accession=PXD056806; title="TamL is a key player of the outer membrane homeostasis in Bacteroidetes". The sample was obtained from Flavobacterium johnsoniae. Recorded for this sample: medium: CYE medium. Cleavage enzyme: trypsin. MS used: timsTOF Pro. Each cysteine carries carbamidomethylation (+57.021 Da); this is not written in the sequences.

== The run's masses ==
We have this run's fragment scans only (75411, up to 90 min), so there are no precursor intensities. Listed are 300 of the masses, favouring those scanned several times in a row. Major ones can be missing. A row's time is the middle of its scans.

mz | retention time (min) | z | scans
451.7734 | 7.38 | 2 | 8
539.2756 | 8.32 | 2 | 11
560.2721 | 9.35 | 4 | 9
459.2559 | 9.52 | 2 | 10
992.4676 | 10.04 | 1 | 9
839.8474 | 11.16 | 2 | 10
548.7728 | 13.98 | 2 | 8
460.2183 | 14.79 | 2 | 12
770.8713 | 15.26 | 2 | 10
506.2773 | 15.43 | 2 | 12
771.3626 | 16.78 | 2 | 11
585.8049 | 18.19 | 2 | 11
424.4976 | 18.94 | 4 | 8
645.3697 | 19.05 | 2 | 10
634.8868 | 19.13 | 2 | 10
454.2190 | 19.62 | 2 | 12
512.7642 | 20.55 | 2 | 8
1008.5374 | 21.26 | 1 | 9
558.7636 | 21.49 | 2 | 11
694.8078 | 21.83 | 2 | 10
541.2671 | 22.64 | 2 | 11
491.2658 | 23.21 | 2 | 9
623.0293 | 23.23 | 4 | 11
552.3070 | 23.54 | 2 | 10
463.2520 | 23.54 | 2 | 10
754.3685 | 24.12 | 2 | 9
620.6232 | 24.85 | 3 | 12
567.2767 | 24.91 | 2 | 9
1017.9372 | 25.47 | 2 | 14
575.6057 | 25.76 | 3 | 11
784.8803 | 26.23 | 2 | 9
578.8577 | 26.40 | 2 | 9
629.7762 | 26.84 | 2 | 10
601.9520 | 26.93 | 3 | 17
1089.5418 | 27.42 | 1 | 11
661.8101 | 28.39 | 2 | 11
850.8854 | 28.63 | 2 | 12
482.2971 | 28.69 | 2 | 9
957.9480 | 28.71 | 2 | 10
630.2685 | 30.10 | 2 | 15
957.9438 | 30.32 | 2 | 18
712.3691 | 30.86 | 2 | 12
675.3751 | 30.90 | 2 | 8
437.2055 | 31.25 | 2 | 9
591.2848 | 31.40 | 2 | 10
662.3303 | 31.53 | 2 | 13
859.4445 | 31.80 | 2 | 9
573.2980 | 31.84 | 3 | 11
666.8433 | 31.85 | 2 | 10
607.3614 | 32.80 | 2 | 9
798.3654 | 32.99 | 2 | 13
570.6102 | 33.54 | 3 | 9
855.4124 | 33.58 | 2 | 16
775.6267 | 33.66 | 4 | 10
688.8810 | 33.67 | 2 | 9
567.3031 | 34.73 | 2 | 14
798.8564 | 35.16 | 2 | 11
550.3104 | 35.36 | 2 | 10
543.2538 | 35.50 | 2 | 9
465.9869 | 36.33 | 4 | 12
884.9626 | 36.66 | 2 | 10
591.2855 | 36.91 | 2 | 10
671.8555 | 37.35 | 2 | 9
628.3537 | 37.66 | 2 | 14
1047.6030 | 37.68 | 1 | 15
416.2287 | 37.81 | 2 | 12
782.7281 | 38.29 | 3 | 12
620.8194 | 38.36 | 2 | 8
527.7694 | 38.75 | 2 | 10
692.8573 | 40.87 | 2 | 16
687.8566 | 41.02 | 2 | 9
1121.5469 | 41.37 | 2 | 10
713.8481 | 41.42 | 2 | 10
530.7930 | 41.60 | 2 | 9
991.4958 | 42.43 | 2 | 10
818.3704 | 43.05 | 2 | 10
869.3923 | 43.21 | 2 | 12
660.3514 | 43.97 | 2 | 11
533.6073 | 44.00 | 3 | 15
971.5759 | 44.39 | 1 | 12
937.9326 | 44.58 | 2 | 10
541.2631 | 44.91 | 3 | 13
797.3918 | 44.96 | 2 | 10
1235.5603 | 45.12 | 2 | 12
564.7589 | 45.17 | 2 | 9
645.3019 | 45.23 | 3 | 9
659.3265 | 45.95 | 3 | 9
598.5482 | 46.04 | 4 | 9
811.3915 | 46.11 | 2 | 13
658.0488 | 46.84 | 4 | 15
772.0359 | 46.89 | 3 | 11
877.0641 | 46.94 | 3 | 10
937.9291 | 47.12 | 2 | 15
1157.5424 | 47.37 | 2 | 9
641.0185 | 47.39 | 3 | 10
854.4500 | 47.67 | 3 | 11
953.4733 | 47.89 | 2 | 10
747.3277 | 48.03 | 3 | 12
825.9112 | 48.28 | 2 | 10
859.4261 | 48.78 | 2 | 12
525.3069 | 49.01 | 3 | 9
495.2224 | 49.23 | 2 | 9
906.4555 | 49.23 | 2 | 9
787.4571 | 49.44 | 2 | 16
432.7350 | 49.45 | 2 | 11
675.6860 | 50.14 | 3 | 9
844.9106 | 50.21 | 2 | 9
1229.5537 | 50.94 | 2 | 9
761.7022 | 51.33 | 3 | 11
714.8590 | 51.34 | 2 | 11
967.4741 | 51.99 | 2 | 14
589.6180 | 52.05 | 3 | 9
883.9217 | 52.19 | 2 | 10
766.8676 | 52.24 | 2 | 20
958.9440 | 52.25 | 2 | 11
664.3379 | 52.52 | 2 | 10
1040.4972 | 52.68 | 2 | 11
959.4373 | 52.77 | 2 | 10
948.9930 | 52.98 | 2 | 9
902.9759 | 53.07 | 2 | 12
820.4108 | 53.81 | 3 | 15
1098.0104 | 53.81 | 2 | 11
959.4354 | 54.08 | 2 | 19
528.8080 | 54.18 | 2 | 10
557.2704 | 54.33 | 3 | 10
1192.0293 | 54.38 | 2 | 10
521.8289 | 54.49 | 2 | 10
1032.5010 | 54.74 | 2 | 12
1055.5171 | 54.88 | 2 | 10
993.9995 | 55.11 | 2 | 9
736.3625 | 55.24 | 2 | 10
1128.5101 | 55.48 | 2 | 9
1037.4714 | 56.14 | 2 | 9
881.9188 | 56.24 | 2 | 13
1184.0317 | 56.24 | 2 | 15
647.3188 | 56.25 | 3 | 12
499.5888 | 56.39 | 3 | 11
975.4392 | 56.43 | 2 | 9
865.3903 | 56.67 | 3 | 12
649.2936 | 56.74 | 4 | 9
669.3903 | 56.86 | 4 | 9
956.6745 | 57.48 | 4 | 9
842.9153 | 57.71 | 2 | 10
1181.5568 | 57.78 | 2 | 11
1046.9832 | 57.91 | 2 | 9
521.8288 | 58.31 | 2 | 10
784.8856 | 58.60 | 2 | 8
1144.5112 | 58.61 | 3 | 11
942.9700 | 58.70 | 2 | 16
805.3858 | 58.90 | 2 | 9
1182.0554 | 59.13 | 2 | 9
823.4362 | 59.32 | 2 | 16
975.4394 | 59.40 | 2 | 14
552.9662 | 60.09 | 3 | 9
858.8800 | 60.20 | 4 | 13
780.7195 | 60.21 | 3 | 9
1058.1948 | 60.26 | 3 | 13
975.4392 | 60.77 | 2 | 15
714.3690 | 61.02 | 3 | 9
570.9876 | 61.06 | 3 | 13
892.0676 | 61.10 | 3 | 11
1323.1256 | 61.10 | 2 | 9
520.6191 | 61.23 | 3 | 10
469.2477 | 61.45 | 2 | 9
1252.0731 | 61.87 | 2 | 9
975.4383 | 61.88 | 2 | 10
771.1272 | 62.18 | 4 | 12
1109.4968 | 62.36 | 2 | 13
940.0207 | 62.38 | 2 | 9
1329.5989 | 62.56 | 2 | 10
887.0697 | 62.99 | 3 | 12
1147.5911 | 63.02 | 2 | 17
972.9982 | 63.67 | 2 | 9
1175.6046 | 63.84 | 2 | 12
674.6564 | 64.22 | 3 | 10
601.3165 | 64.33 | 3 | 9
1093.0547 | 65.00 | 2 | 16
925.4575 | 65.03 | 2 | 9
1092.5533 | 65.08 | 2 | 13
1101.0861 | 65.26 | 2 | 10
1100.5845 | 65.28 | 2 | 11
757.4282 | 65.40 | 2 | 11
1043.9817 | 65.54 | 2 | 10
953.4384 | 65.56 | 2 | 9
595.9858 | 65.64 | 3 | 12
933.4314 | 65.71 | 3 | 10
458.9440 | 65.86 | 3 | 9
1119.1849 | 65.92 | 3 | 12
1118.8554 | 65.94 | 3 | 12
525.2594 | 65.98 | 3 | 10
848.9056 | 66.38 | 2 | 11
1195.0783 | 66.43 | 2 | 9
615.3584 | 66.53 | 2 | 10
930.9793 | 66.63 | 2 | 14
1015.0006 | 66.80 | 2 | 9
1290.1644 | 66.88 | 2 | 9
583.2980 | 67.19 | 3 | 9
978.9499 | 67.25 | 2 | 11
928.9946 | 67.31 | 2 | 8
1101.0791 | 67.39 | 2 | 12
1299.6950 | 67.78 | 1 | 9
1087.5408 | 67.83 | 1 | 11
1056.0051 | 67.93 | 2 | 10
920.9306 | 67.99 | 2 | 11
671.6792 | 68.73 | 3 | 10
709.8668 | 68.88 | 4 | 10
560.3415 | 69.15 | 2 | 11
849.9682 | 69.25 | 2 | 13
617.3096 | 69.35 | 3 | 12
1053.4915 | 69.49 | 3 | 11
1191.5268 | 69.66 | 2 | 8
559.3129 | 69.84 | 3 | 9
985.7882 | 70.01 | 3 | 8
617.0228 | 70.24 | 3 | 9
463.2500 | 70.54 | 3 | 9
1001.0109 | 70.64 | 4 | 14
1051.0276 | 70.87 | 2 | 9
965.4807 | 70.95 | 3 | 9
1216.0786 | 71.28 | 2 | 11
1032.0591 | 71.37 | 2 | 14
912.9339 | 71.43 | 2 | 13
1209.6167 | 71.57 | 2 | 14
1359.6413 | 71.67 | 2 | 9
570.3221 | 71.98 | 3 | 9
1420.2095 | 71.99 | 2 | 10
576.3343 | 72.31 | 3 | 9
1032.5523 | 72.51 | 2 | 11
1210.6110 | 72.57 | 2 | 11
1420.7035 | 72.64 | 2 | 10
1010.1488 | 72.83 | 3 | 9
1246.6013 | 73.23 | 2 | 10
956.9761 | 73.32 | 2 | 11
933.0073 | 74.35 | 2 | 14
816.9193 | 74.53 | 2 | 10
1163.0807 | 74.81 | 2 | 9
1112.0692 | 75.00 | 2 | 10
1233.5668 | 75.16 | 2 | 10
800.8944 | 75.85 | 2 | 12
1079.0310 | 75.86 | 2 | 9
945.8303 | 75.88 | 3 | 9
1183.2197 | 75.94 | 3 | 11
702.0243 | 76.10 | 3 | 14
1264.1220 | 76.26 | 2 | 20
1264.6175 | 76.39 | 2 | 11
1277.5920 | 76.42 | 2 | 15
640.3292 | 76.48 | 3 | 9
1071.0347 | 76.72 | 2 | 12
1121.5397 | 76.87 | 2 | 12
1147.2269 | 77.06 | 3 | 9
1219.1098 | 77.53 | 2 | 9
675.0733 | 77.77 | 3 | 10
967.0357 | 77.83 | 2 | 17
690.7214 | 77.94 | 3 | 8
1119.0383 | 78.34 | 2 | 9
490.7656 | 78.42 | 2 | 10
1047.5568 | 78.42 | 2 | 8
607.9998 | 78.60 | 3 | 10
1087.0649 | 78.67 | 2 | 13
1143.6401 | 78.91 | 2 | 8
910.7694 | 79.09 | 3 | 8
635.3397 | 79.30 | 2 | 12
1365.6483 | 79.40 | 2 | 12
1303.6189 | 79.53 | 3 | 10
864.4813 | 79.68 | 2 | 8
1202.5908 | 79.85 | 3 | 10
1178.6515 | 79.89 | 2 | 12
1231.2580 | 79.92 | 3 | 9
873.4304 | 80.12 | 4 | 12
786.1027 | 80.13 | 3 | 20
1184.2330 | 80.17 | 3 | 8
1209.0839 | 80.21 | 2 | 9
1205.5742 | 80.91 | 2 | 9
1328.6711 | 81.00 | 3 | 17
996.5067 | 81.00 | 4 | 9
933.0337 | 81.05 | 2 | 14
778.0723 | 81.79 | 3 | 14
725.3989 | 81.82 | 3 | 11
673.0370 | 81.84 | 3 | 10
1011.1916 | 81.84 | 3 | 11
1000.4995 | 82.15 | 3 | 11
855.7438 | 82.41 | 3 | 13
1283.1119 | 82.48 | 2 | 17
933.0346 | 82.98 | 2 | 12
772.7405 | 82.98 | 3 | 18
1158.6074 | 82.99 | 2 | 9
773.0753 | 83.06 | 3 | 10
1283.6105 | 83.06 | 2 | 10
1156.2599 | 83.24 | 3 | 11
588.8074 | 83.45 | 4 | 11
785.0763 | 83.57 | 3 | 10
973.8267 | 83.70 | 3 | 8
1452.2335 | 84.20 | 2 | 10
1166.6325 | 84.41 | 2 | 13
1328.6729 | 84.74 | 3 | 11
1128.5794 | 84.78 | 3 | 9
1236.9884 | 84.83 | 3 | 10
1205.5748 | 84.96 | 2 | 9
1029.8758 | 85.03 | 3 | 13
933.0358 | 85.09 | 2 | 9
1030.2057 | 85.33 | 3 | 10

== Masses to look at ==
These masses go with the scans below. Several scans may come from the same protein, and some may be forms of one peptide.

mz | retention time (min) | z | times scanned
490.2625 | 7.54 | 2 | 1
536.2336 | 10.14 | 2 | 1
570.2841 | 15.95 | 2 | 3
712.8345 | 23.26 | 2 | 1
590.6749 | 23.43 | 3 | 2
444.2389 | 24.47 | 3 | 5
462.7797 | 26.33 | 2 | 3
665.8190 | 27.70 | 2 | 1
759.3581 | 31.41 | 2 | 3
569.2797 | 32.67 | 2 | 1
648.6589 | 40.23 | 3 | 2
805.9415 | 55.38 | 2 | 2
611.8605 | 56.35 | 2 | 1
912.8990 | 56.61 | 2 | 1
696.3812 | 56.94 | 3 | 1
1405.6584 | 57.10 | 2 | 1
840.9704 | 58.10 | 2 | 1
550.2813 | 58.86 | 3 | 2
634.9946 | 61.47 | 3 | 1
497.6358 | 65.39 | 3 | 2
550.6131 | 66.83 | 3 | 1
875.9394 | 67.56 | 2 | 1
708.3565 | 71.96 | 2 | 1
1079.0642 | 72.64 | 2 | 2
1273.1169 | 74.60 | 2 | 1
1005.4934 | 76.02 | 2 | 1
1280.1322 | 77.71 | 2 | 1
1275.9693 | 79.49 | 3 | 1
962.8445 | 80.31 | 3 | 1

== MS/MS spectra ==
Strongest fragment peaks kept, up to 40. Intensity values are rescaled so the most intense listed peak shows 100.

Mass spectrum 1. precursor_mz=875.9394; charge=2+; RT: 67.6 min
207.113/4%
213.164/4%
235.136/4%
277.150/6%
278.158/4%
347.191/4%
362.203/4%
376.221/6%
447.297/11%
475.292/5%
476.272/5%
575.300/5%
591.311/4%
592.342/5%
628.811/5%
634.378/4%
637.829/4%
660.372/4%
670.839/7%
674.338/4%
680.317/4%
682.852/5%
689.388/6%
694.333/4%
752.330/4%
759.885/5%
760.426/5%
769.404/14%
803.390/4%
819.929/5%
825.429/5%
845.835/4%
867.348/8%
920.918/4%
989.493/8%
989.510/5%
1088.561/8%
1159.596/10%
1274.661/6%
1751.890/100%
First choice: no peptide assigned

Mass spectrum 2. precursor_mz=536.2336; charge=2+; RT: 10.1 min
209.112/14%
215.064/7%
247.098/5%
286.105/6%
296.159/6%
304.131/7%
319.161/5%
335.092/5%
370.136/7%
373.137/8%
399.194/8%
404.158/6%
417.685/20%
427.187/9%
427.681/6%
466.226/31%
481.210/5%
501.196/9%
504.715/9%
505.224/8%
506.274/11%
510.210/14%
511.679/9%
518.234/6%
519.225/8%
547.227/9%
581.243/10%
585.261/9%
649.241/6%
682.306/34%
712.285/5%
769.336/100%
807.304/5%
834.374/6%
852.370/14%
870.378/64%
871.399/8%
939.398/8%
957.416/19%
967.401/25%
First choice: NSTSTDFDGK
Probability: 99%
Assigned peaks: 769.34 is y7; 870.38 is y8; 682.31 is y6; 466.23 is y4; 957.42 is y9; 852.37 is y8-18; 427.19 is y8-17(2+); 939.40 is y9-18; 373.14 is b4-17; 286.11 is b3-17; 319.16 is y3

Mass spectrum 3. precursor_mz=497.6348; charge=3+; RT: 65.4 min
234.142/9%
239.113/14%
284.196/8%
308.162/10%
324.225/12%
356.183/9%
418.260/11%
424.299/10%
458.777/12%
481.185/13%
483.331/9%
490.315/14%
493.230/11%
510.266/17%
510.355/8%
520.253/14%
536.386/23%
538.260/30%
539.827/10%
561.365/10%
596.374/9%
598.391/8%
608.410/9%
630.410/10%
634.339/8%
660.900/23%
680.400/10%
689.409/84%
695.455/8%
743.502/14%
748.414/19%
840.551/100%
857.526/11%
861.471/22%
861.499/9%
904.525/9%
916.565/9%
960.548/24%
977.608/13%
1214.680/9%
First choice: LGEITHPILVLASK
Probability: 99%
Assigned peaks: 840.55 is y8; 689.41 is y13(2+); 660.90 is y12(2+); 861.47 is b8; 743.50 is y7; 239.11 is int. TH; 977.61 is y9; 324.23 is int. PIL; 418.26 is y4; 680.40 is y13-18(2+); 630.41 is y6; 539.83 is y10(2+); 234.14 is y2; 596.37 is y11(2+); 284.20 is int. VLA

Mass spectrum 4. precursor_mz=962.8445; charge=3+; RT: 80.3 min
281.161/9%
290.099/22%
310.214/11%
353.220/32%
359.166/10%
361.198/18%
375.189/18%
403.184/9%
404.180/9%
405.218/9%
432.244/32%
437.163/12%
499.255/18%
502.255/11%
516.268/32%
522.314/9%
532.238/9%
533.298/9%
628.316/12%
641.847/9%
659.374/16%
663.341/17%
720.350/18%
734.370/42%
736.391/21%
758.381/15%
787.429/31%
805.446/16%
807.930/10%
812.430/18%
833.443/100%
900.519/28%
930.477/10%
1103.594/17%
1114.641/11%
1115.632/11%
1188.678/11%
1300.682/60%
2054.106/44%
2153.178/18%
First choice: SSDILFAVPLAASVGSAGGGTQIQNIADVK
Probability: 90%
Assigned peaks: 833.44 is b8; 1300.68 is y13; 2054.11 is y22; 734.37 is b7; 353.22 is int. PLAA; 432.24 is y4; 516.27 is b5; 787.43 is y7; 900.52 is y8; 290.10 is b3; 375.19 is a4; 2153.18 is y23; 1103.59 is y24-18(2+); 663.34 is b6; 659.37 is y6; 805.45 is a8; 758.38 is y16(2+); 310.21 is int. VPL; 807.93 is y17(2+); 930.48 is b9; 403.18 is b4; 641.85 is y13-18(2+)

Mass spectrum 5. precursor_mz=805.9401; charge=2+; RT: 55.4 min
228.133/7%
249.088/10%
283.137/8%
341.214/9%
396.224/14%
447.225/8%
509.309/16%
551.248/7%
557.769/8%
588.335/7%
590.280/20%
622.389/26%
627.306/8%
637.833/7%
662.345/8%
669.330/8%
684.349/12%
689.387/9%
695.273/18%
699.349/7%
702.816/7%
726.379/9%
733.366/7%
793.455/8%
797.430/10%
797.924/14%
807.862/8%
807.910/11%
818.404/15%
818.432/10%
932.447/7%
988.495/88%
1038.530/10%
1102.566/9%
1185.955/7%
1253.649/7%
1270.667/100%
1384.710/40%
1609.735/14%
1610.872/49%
First choice: LLNPAIGNETLQEAK
Probability: 99%
Assigned peaks: 1270.67 is y12; 1610.87 is prec; 1384.71 is y13; 622.39 is b6; 509.31 is b5; 396.22 is int. LNPA; 684.35 is y13-17(2+); 797.43 is prec-17(2+); 818.43 is y7; 341.21 is b3; 689.39 is y6; 1102.57 is y10; 793.46 is b8; 1253.65 is y12-17; 588.34 is y5; 228.13 is int. LN

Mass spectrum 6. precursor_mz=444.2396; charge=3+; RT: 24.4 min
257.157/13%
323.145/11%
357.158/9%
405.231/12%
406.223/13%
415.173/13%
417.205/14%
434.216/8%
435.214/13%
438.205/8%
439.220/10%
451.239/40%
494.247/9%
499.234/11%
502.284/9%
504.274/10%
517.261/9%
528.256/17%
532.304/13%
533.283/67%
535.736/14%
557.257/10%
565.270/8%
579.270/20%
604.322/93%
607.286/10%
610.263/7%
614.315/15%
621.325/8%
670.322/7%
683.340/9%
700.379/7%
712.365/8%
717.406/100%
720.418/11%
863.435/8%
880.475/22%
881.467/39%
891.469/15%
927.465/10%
First choice: KANHYLAQMVR
Probability: 99%
Assigned peaks: 717.41 is y6; 604.32 is y5; 533.28 is y4; 451.24 is b4; 880.48 is y7; 528.26 is int. NHYL; 614.32 is b5; 415.17 is int. NHY; 257.16 is y2-17; 405.23 is y3; 323.15 is int. ANH; 434.22 is b4-17; 863.44 is y7-17; 700.38 is y6-17

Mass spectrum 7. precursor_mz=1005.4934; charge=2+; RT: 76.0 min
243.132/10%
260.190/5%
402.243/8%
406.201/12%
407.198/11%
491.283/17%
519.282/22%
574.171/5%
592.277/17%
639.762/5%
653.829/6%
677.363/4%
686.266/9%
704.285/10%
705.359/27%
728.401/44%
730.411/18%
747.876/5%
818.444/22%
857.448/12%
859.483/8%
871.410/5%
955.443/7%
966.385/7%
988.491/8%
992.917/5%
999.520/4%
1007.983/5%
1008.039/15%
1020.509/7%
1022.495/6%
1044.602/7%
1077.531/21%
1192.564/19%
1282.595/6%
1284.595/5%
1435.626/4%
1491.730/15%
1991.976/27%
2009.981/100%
First choice: LEYIWLDGYEPTQNLR
Probability: 90%
Assigned peaks: 728.40 is y6; 705.36 is b5; 519.28 is b4; 818.44 is b6; 1077.53 is y9; 1192.56 is y10; 592.28 is int. EYIW; 491.28 is a4; 1491.73 is y12; 857.45 is y7; 406.20 is b3; 243.13 is b2; 402.24 is y3; 1020.51 is y8; 1282.60 is b10; 677.36 is a5

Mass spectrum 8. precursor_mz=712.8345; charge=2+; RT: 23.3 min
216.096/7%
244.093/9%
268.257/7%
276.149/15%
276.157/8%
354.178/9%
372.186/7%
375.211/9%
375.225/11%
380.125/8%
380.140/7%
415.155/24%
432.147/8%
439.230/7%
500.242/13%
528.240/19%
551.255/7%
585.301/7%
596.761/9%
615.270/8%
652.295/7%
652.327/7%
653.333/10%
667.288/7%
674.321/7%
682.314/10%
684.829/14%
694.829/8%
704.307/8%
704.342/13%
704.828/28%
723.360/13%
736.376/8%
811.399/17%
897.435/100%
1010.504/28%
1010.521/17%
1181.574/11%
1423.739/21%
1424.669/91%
First choice: NEGNLSSANYVEK
Probability: 99%
Assigned peaks: 897.44 is y8; 1424.67 is prec; 415.16 is b4; 528.24 is b5; 1010.52 is y9; 500.24 is a5; 723.36 is y6; 375.23 is y3; 1181.57 is y11; 244.09 is b2; 276.16 is y2; 615.27 is b6; 372.19 is int. GNLS; 216.10 is a2; 652.33 is y5

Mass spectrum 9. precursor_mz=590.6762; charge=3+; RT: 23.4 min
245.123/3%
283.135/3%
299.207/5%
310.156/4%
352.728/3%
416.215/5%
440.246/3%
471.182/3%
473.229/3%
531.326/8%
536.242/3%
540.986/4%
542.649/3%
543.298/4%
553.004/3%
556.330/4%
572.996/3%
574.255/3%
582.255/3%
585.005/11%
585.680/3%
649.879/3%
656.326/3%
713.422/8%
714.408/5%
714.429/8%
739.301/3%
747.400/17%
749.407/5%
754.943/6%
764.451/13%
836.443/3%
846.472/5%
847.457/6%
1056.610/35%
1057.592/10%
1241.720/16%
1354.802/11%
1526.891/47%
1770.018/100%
First choice: DKTAIGKPLVSEEVRK
Probability: 99%
Assigned peaks: 1770.02 is prec; 1526.89 is y14; 1056.61 is y9; 747.40 is y6; 1241.72 is y11; 1354.80 is y12; 585.01 is prec-17(3+); 531.33 is y4; 713.42 is y13(2+); 754.94 is y14-18(2+); 416.22 is b4; 714.41 is b7; 846.47 is y7; 299.21 is int. IGK

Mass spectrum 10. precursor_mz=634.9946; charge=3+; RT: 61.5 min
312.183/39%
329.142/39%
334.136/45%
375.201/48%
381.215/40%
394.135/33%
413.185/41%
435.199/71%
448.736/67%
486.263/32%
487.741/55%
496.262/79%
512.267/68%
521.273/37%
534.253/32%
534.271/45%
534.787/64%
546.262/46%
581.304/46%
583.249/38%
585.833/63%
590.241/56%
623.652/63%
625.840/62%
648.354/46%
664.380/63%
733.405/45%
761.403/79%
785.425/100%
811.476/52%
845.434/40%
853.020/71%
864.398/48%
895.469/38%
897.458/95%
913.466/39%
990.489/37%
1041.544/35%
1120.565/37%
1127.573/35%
First choice: RYDVLNTQQYLQYAK
Probability: 99%
Assigned peaks: 785.43 is y6; 761.40 is b6; 435.20 is b3; 448.74 is y7-17(2+); 534.27 is b4; 733.41 is a6; 381.22 is y3; 845.43 is b7-17; 913.47 is y7; 521.27 is y8(2+); 990.49 is b8; 1041.54 is y8

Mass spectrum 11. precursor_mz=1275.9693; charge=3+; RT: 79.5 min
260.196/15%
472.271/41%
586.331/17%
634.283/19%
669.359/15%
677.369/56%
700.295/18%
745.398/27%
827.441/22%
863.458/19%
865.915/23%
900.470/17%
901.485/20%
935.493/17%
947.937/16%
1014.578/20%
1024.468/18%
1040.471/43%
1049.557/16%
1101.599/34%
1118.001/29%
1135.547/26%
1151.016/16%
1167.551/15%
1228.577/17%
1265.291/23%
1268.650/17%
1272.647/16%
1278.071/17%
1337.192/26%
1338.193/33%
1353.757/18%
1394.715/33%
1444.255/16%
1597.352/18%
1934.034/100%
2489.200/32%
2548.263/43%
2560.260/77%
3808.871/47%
First choice: IDNYQYAATLLADYNYPIAGGNAPGVSLGVASNPDLK
Probability: 90%
Assigned peaks: 1934.03 is y21; 2560.26 is y26; 677.37 is y14(2+); 1040.47 is b9; 472.27 is y4; 2489.20 is y25; 1135.55 is b10-18; 1337.19 is y27(2+); 634.28 is b5; 1353.76 is y14; 900.47 is y9; 1444.26 is y29(2+); 260.20 is y2

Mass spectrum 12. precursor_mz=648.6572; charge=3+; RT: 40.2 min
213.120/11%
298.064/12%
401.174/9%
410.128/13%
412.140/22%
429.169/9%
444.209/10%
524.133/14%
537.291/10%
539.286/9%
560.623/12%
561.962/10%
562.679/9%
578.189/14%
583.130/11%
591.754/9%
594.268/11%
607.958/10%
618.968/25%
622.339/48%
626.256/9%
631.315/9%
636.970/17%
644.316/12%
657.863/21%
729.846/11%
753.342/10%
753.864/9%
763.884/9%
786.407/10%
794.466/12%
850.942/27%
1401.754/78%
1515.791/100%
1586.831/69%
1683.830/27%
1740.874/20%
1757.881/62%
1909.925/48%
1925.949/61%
First choice: ADGNANSAGIDLGRYPQPK
Probability: 90%
Assigned peaks: 1515.79 is y14; 1401.75 is y13; 1586.83 is y15; 1757.88 is y17; 622.34 is y11(2+); 850.94 is y16(2+); 1683.83 is y16-17; 657.86 is y12(2+); 1740.87 is y17-17; 537.29 is y9(2+); 429.17 is b5

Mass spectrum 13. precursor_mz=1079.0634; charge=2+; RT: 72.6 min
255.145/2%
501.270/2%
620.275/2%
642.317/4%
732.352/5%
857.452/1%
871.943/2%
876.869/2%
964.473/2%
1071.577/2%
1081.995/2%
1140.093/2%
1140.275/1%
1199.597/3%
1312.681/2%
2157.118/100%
First choice: IVGFEGEILNDISKPDGTPR
Probability: 90%
Assigned peaks: 2157.12 is prec; 732.35 is b7; 642.32 is y6; 1199.60 is y11; 964.47 is y18-17(2+); 1312.68 is y12; 255.15 is y2-17; 857.45 is y8

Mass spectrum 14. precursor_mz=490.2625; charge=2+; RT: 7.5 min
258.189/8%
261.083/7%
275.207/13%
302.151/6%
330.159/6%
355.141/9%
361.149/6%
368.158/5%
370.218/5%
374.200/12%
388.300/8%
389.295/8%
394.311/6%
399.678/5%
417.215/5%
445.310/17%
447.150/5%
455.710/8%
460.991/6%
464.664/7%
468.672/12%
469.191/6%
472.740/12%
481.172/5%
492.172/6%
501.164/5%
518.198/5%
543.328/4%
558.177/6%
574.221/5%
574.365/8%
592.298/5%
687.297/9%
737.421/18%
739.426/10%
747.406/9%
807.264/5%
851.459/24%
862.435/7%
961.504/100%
First choice: QNYEGIKK
Probability: 99%
Assigned peaks: 851.46 is y7; 737.42 is y6; 445.31 is y4; 275.21 is y2; 687.30 is b6-18; 574.37 is y5; 417.22 is b7(2+); 518.20 is b4-17; 574.22 is b5-18

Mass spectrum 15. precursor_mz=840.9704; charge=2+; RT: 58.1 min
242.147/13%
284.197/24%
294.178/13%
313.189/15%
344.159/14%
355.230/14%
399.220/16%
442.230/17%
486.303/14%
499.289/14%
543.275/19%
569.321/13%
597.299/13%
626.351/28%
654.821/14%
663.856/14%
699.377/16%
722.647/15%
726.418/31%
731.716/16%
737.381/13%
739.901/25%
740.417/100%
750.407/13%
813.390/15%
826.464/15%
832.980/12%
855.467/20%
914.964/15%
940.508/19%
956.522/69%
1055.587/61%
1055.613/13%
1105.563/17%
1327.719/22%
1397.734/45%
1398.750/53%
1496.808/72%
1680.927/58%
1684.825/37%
First choice: AIVAN[Deamidated]GVVTNPSATLPR
Probability: 95%
Assigned peaks: 1496.81 is y15; 956.52 is y9; 1055.59 is y10; 1680.93 is prec; 1398.75 is y14+i; 1397.73 is y14; 626.35 is b7; 739.90 is y15-18(2+); 284.20 is b3; 855.47 is y8; 940.51 is b10; 699.38 is y14(2+); 826.46 is b9; 355.23 is b4; 486.30 is y4; 663.86 is y13(2+); 569.32 is y11-17(2+)

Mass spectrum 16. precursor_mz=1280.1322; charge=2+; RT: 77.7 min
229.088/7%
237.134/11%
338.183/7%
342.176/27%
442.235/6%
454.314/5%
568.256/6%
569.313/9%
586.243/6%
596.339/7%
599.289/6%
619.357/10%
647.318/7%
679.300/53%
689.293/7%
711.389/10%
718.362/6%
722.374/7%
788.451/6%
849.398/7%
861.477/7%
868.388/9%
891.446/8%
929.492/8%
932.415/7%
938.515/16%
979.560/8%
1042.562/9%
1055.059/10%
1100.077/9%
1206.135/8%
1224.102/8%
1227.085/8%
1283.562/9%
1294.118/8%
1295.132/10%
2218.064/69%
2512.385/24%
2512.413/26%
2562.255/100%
First choice: NNIPTGLQVGVYNLSYFPDEYR
Probability: 60%
Alternatives: anything else - 40%
Assigned peaks: 2218.06 is y19; 679.30 is y5; 342.18 is b3; 596.34 is int. PTGLQV; 338.18 is y2

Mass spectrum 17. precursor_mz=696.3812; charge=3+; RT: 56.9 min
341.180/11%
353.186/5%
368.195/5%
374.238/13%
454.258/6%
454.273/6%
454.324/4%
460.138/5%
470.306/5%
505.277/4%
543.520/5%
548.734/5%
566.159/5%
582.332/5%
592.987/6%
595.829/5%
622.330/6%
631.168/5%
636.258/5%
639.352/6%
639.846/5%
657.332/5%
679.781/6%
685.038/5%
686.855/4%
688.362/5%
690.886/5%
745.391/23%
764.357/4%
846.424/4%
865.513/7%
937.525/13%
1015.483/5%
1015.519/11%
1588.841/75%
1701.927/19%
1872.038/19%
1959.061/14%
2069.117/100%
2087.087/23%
First choice: QSGLIVVDSEGHLIQHINK
Probability: 90%
Assigned peaks: 1588.84 is y14; 745.39 is y13(2+); 1872.04 is y17; 1701.93 is y15; 1959.06 is y18; 374.24 is y3; 865.51 is y7; 639.35 is y5; 622.33 is y5-17; 368.20 is b4-18; 686.86 is y12-18(2+)

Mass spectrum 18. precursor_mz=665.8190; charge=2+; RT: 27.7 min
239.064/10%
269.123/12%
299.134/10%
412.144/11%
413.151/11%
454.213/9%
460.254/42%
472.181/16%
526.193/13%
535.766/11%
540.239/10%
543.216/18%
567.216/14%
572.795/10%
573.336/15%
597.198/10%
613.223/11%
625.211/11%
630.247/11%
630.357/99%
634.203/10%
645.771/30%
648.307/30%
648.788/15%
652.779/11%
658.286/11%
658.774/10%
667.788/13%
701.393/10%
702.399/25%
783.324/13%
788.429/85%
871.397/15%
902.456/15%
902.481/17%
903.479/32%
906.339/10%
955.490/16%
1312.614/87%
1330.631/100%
First choice: ADGNANSAGIDLGR
Probability: 99%
Assigned peaks: 1330.63 is prec; 630.36 is y6; 788.43 is y8; 460.25 is y4; 543.22 is b6; 902.48 is y9; 955.49 is y10-18; 573.34 is y5; 871.40 is b10; 526.19 is b6-17; 412.14 is b5-17; 613.22 is b7-17; 535.77 is y11-17(2+); 630.25 is b7; 701.39 is y7; 572.80 is y12(2+)

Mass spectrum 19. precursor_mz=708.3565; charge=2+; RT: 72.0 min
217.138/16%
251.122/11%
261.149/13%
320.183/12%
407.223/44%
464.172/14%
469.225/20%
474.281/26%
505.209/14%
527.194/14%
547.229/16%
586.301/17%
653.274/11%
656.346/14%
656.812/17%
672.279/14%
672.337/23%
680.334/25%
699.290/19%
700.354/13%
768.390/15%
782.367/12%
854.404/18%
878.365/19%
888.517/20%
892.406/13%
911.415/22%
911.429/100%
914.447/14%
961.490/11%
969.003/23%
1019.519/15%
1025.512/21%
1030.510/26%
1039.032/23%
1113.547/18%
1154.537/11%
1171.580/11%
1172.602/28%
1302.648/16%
First choice: LMFLGSSCIYPK
Probability: 90%
Assigned peaks: 911.43 is y8; 407.22 is y3; 680.33 is y5; 854.40 is y7; 586.30 is y10(2+); 217.14 is a2; 1154.54 is b10-18; 1171.58 is y10

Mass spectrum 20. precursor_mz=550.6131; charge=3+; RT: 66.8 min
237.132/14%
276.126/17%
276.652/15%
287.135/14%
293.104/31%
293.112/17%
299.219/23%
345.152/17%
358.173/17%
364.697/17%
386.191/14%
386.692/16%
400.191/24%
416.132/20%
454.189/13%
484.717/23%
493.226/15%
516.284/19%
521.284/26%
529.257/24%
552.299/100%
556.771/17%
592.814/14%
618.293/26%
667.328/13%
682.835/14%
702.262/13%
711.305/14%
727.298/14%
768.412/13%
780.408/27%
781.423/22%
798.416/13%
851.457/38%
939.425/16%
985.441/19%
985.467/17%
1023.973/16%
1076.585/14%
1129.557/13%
First choice: N[Deamidated]GLVHNYADLYELK
Probability: 25%
Alternatives: NGLVHN[Deamidated]YADLYELK - 10%; anything else - 65%
Assigned peaks (best match): 552.30 is y4; 851.46 is y7; 780.41 is y6; 618.29 is b6-18; 400.19 is b7(2+); 484.72 is b9-17(2+); 985.44 is b9; 493.23 is b9(2+); 276.65 is y4(2+); 682.84 is y11(2+)

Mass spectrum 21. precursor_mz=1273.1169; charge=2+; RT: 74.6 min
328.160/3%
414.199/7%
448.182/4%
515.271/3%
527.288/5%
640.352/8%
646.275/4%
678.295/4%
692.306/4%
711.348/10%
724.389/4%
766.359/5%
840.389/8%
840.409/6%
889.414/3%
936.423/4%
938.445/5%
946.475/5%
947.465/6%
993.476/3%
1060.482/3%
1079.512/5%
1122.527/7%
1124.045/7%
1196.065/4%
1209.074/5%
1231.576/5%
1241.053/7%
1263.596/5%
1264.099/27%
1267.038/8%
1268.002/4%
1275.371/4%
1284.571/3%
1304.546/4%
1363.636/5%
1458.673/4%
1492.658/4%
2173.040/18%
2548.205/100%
First choice: no peptide assigned

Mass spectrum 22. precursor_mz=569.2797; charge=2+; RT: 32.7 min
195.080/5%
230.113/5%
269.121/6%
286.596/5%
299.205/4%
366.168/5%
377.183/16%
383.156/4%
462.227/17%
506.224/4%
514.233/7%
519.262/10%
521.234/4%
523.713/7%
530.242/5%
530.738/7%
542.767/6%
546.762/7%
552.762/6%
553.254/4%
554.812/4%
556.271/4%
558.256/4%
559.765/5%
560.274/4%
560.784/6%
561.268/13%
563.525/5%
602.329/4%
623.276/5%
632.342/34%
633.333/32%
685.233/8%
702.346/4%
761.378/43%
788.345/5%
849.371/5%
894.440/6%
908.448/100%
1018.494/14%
First choice: TQFEGLESAR
Probability: 90%
Assigned peaks: 908.45 is y8; 761.38 is y7; 632.34 is y6; 462.23 is y4; 377.18 is b3; 1018.49 is y9-18; 230.11 is b2; 788.35 is b7-17; 506.22 is b4; 560.27 is prec-18(2+)

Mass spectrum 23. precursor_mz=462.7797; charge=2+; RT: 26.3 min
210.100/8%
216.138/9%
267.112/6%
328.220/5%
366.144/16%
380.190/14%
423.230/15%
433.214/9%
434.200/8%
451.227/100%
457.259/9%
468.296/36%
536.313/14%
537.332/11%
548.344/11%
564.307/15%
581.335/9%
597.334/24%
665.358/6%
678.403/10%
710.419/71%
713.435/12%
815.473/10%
First choice: TLLEHAIK
Probability: 99%
Assigned peaks: 451.23 is int. LEHA; 710.42 is y6; 468.30 is y4; 597.33 is y5; 380.19 is int. LEH; 457.26 is b4; 665.36 is b6; 328.22 is b3

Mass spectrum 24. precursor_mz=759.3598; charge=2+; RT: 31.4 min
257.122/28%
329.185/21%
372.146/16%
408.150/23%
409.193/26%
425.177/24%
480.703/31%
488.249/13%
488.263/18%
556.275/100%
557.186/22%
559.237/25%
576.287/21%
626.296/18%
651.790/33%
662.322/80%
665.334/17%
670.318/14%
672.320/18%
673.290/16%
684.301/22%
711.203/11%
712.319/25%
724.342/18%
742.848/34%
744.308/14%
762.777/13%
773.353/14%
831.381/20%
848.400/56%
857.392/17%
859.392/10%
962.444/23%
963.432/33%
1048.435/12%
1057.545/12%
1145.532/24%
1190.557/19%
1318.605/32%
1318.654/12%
First choice: AQGADINWSSANQR
Probability: 99%
Assigned peaks: 556.28 is b6; 662.32 is y6; 848.40 is y7; 1318.61 is y12; 257.12 is b3; 425.18 is b5-18; 962.44 is y8; 831.38 is y7-17; 1190.56 is y10; 488.26 is y4; 670.32 is b7

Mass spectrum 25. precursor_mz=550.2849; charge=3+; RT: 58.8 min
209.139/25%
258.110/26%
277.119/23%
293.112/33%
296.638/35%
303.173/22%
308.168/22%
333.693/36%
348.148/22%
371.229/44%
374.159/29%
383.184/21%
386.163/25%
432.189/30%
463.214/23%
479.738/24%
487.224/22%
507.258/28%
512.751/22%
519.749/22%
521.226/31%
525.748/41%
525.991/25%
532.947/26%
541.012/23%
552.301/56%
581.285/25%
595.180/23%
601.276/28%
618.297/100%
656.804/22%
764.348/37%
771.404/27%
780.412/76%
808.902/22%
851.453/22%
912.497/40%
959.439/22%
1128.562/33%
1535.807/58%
First choice: NGLVHNYADLYELK
Probability: 90%
Assigned peaks: 618.30 is b6-17; 780.41 is y6; 552.30 is y4; 371.23 is y3-18; 1128.56 is y9; 521.23 is int. DLYE; 851.45 is y7

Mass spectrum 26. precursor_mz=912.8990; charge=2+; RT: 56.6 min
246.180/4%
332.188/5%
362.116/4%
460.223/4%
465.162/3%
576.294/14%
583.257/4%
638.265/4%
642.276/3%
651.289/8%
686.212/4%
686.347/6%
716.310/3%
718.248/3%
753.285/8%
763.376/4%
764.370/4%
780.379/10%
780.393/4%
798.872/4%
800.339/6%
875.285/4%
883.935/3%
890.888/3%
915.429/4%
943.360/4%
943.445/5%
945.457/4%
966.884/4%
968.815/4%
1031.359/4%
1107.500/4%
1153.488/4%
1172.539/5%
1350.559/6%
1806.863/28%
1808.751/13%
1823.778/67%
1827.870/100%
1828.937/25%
First choice: LNSCYDEYGFNDLSK
Probability: 90%
Assigned peaks: 576.29 is y5; 753.29 is b6; 1350.56 is y11; 943.45 is y8; 763.38 is y7-17; 638.27 is b5; 780.39 is y7

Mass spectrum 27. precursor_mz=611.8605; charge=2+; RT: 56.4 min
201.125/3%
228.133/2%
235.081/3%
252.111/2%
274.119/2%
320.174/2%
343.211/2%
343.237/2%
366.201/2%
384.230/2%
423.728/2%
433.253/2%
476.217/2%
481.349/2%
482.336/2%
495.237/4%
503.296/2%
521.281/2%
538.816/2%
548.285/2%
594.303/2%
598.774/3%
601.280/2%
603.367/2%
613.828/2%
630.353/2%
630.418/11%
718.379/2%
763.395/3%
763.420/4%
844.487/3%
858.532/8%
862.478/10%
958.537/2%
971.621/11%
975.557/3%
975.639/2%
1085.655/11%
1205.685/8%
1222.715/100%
First choice: HNLEVLGVITK
Probability: 99%
Assigned peaks: 1222.72 is prec; 971.62 is y9; 1085.66 is y10; 630.42 is y6; 862.48 is b8; 858.53 is y8; 763.42 is b7; 975.56 is b9; 235.08 is b2-17; 252.11 is b2; 958.54 is b9-17; 538.82 is b10(2+); 476.22 is b4-18; 343.24 is y3-18

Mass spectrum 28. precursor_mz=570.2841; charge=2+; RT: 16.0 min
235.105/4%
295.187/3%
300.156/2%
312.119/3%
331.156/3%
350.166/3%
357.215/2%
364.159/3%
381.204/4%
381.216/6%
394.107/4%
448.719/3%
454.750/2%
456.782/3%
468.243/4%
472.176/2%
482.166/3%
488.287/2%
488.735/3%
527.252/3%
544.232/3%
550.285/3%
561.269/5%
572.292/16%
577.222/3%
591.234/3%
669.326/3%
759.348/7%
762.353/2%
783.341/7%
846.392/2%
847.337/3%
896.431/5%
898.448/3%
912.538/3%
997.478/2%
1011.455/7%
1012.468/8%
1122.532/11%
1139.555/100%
First choice: KDIDAESSFK
Probability: 99%
Assigned peaks: 1139.56 is prec; 1011.46 is y9; 759.35 is b7; 783.34 is y7; 381.22 is y3; 896.43 is y8; 561.27 is prec-18(2+); 468.24 is y4; 448.72 is y8(2+); 846.39 is b8; 357.22 is b3

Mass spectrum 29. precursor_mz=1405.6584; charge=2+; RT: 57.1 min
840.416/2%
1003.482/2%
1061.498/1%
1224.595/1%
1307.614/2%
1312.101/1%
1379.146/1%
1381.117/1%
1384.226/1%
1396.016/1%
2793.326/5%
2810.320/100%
First choice: QAFSTTNETNSQGQTIVYDNSLTYK
Probability: 60%
Alternatives: anything else - 40%
Assigned peaks: 2810.32 is prec; 840.42 is y7; 1003.48 is y8

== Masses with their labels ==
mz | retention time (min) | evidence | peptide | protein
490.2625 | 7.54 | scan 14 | QNYEGIKK | Peptidase family S33-like protein (A5FGM2)
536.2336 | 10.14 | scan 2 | NSTSTDFDGK | SusC-like TonB-dependent receptor (A5FD40)
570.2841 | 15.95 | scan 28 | KDIDAESSFK | Nucleotide-diphospho-sugar transferase (A5FGX6)
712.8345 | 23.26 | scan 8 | NEGNLSSANYVEK | SusC-like TonB-dependent receptor (A5FD40)
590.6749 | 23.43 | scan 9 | DKTAIGKPLVSEEVRK | Peptidase family S33-like protein (A5FGM2)
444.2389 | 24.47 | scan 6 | KANHYLAQMVR | Butirosin biosynthesis protein H, N-terminal (A0A1M6PZD4)
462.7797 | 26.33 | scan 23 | TLLEHAIK | SusC-like TonB-dependent receptor (A5FD40)
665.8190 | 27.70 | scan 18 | ADGNANSAGIDLGR | SusC-like TonB-dependent receptor (A5FD40)
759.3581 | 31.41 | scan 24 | AQGADINWSSANQR | SusC-like TonB-dependent receptor (A5FD40)
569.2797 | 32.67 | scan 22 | TQFEGLESAR | ligA
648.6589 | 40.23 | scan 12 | ADGNANSAGIDLGRYPQPK | SusC-like TonB-dependent receptor (A5FD40)
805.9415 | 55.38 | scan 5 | LLNPAIGNETLQEAK | S1 motif domain-containing protein (A0A1M5HMM2)
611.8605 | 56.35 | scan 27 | HNLEVLGVITK | SusC-like TonB-dependent receptor (A5FD40)
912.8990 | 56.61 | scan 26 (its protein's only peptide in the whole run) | LNSCYDEYGFNDLSK | O-antigen ligase-related domain-containing protein (A5FL58) (rests on one peptide)
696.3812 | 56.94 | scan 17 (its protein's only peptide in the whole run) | QSGLIVVDSEGHLIQHINK | Y_Y_Y domain-containing protein (A0A1M5TVG3) (rests on one peptide)
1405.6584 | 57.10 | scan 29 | QAFSTTNETNSQGQTIVYDNSLTYK (uncertain) | SusC-like TonB-dependent receptor (A5FD40), if the peptide is right
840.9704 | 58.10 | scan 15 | AIVAN[Deamidated]GVVTNPSATLPR | SusC-like TonB-dependent receptor (A5FD40)
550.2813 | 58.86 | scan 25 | NGLVHNYADLYELK | ligA
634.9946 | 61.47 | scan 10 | RYDVLNTQQYLQYAK | SusC-like TonB-dependent receptor (A5FD40)
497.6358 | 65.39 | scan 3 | LGEITHPILVLASK | Nucleotide-diphospho-sugar transferase (A5FGX6)
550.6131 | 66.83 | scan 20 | N[Deamidated]GLVHNYADLYELK (only a guess) | ligA, if the peptide is right
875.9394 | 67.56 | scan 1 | unknown | -
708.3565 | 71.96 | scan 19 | LMFLGSSCIYPK | fcl
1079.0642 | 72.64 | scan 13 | IVGFEGEILNDISKPDGTPR | fcl
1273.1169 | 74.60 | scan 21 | unknown | -
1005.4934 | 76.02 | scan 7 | LEYIWLDGYEPTQNLR | Glutamine synthetase (A0A1M7BU56)
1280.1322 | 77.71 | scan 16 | NNIPTGLQVGVYNLSYFPDEYR (uncertain) | Butirosin biosynthesis protein H, N-terminal (A0A1M6PZD4), if the peptide is right
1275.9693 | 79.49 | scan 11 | IDNYQYAATLLADYNYPIAGGNAPGVSLGVASNPDLK | SusC-like TonB-dependent receptor (A5FD40)
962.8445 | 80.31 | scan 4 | SSDILFAVPLAASVGSAGGGTQIQNIADVK | SusC-like TonB-dependent receptor (A5FD40)

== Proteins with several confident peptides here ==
- Scans 2, 4, 8, 10, 11, 12, 15, 18, 23, 24 and 27: 11 peptides of SusC-like TonB-dependent receptor (Fjoh_3871, A5FD40). These scans cover residues 51-60, 247-261, 364-371, 492-502, 528-540, 616-652, 683-712, 888-918 and 974-992 of its 1002 residues. Scan 29 may belong here too.
- Scans 3 and 28: 2 peptides of Nucleotide-diphospho-sugar transferase (Fjoh_2514, A5FGX6). These scans cover residues 177-186 and 263-276 of its 308 residues.
- Scans 9 and 14: 2 peptides of Peptidase family S33-like protein (Fjoh_2626, A5FGM2). These scans cover residues 190-197 and 266-281 of its 330 residues.
- Scans 13 and 19: 2 peptides of GDP-L-fucose synthase (fcl, A5FN44). These scans cover residues 103-114 and 255-274 of its 311 residues.
- Scans 22 and 25: 2 peptides of DNA ligase (ligA, A5FE87). These scans cover residues 233-242 and 460-473 of its 668 residues. Scan 20 may belong here too.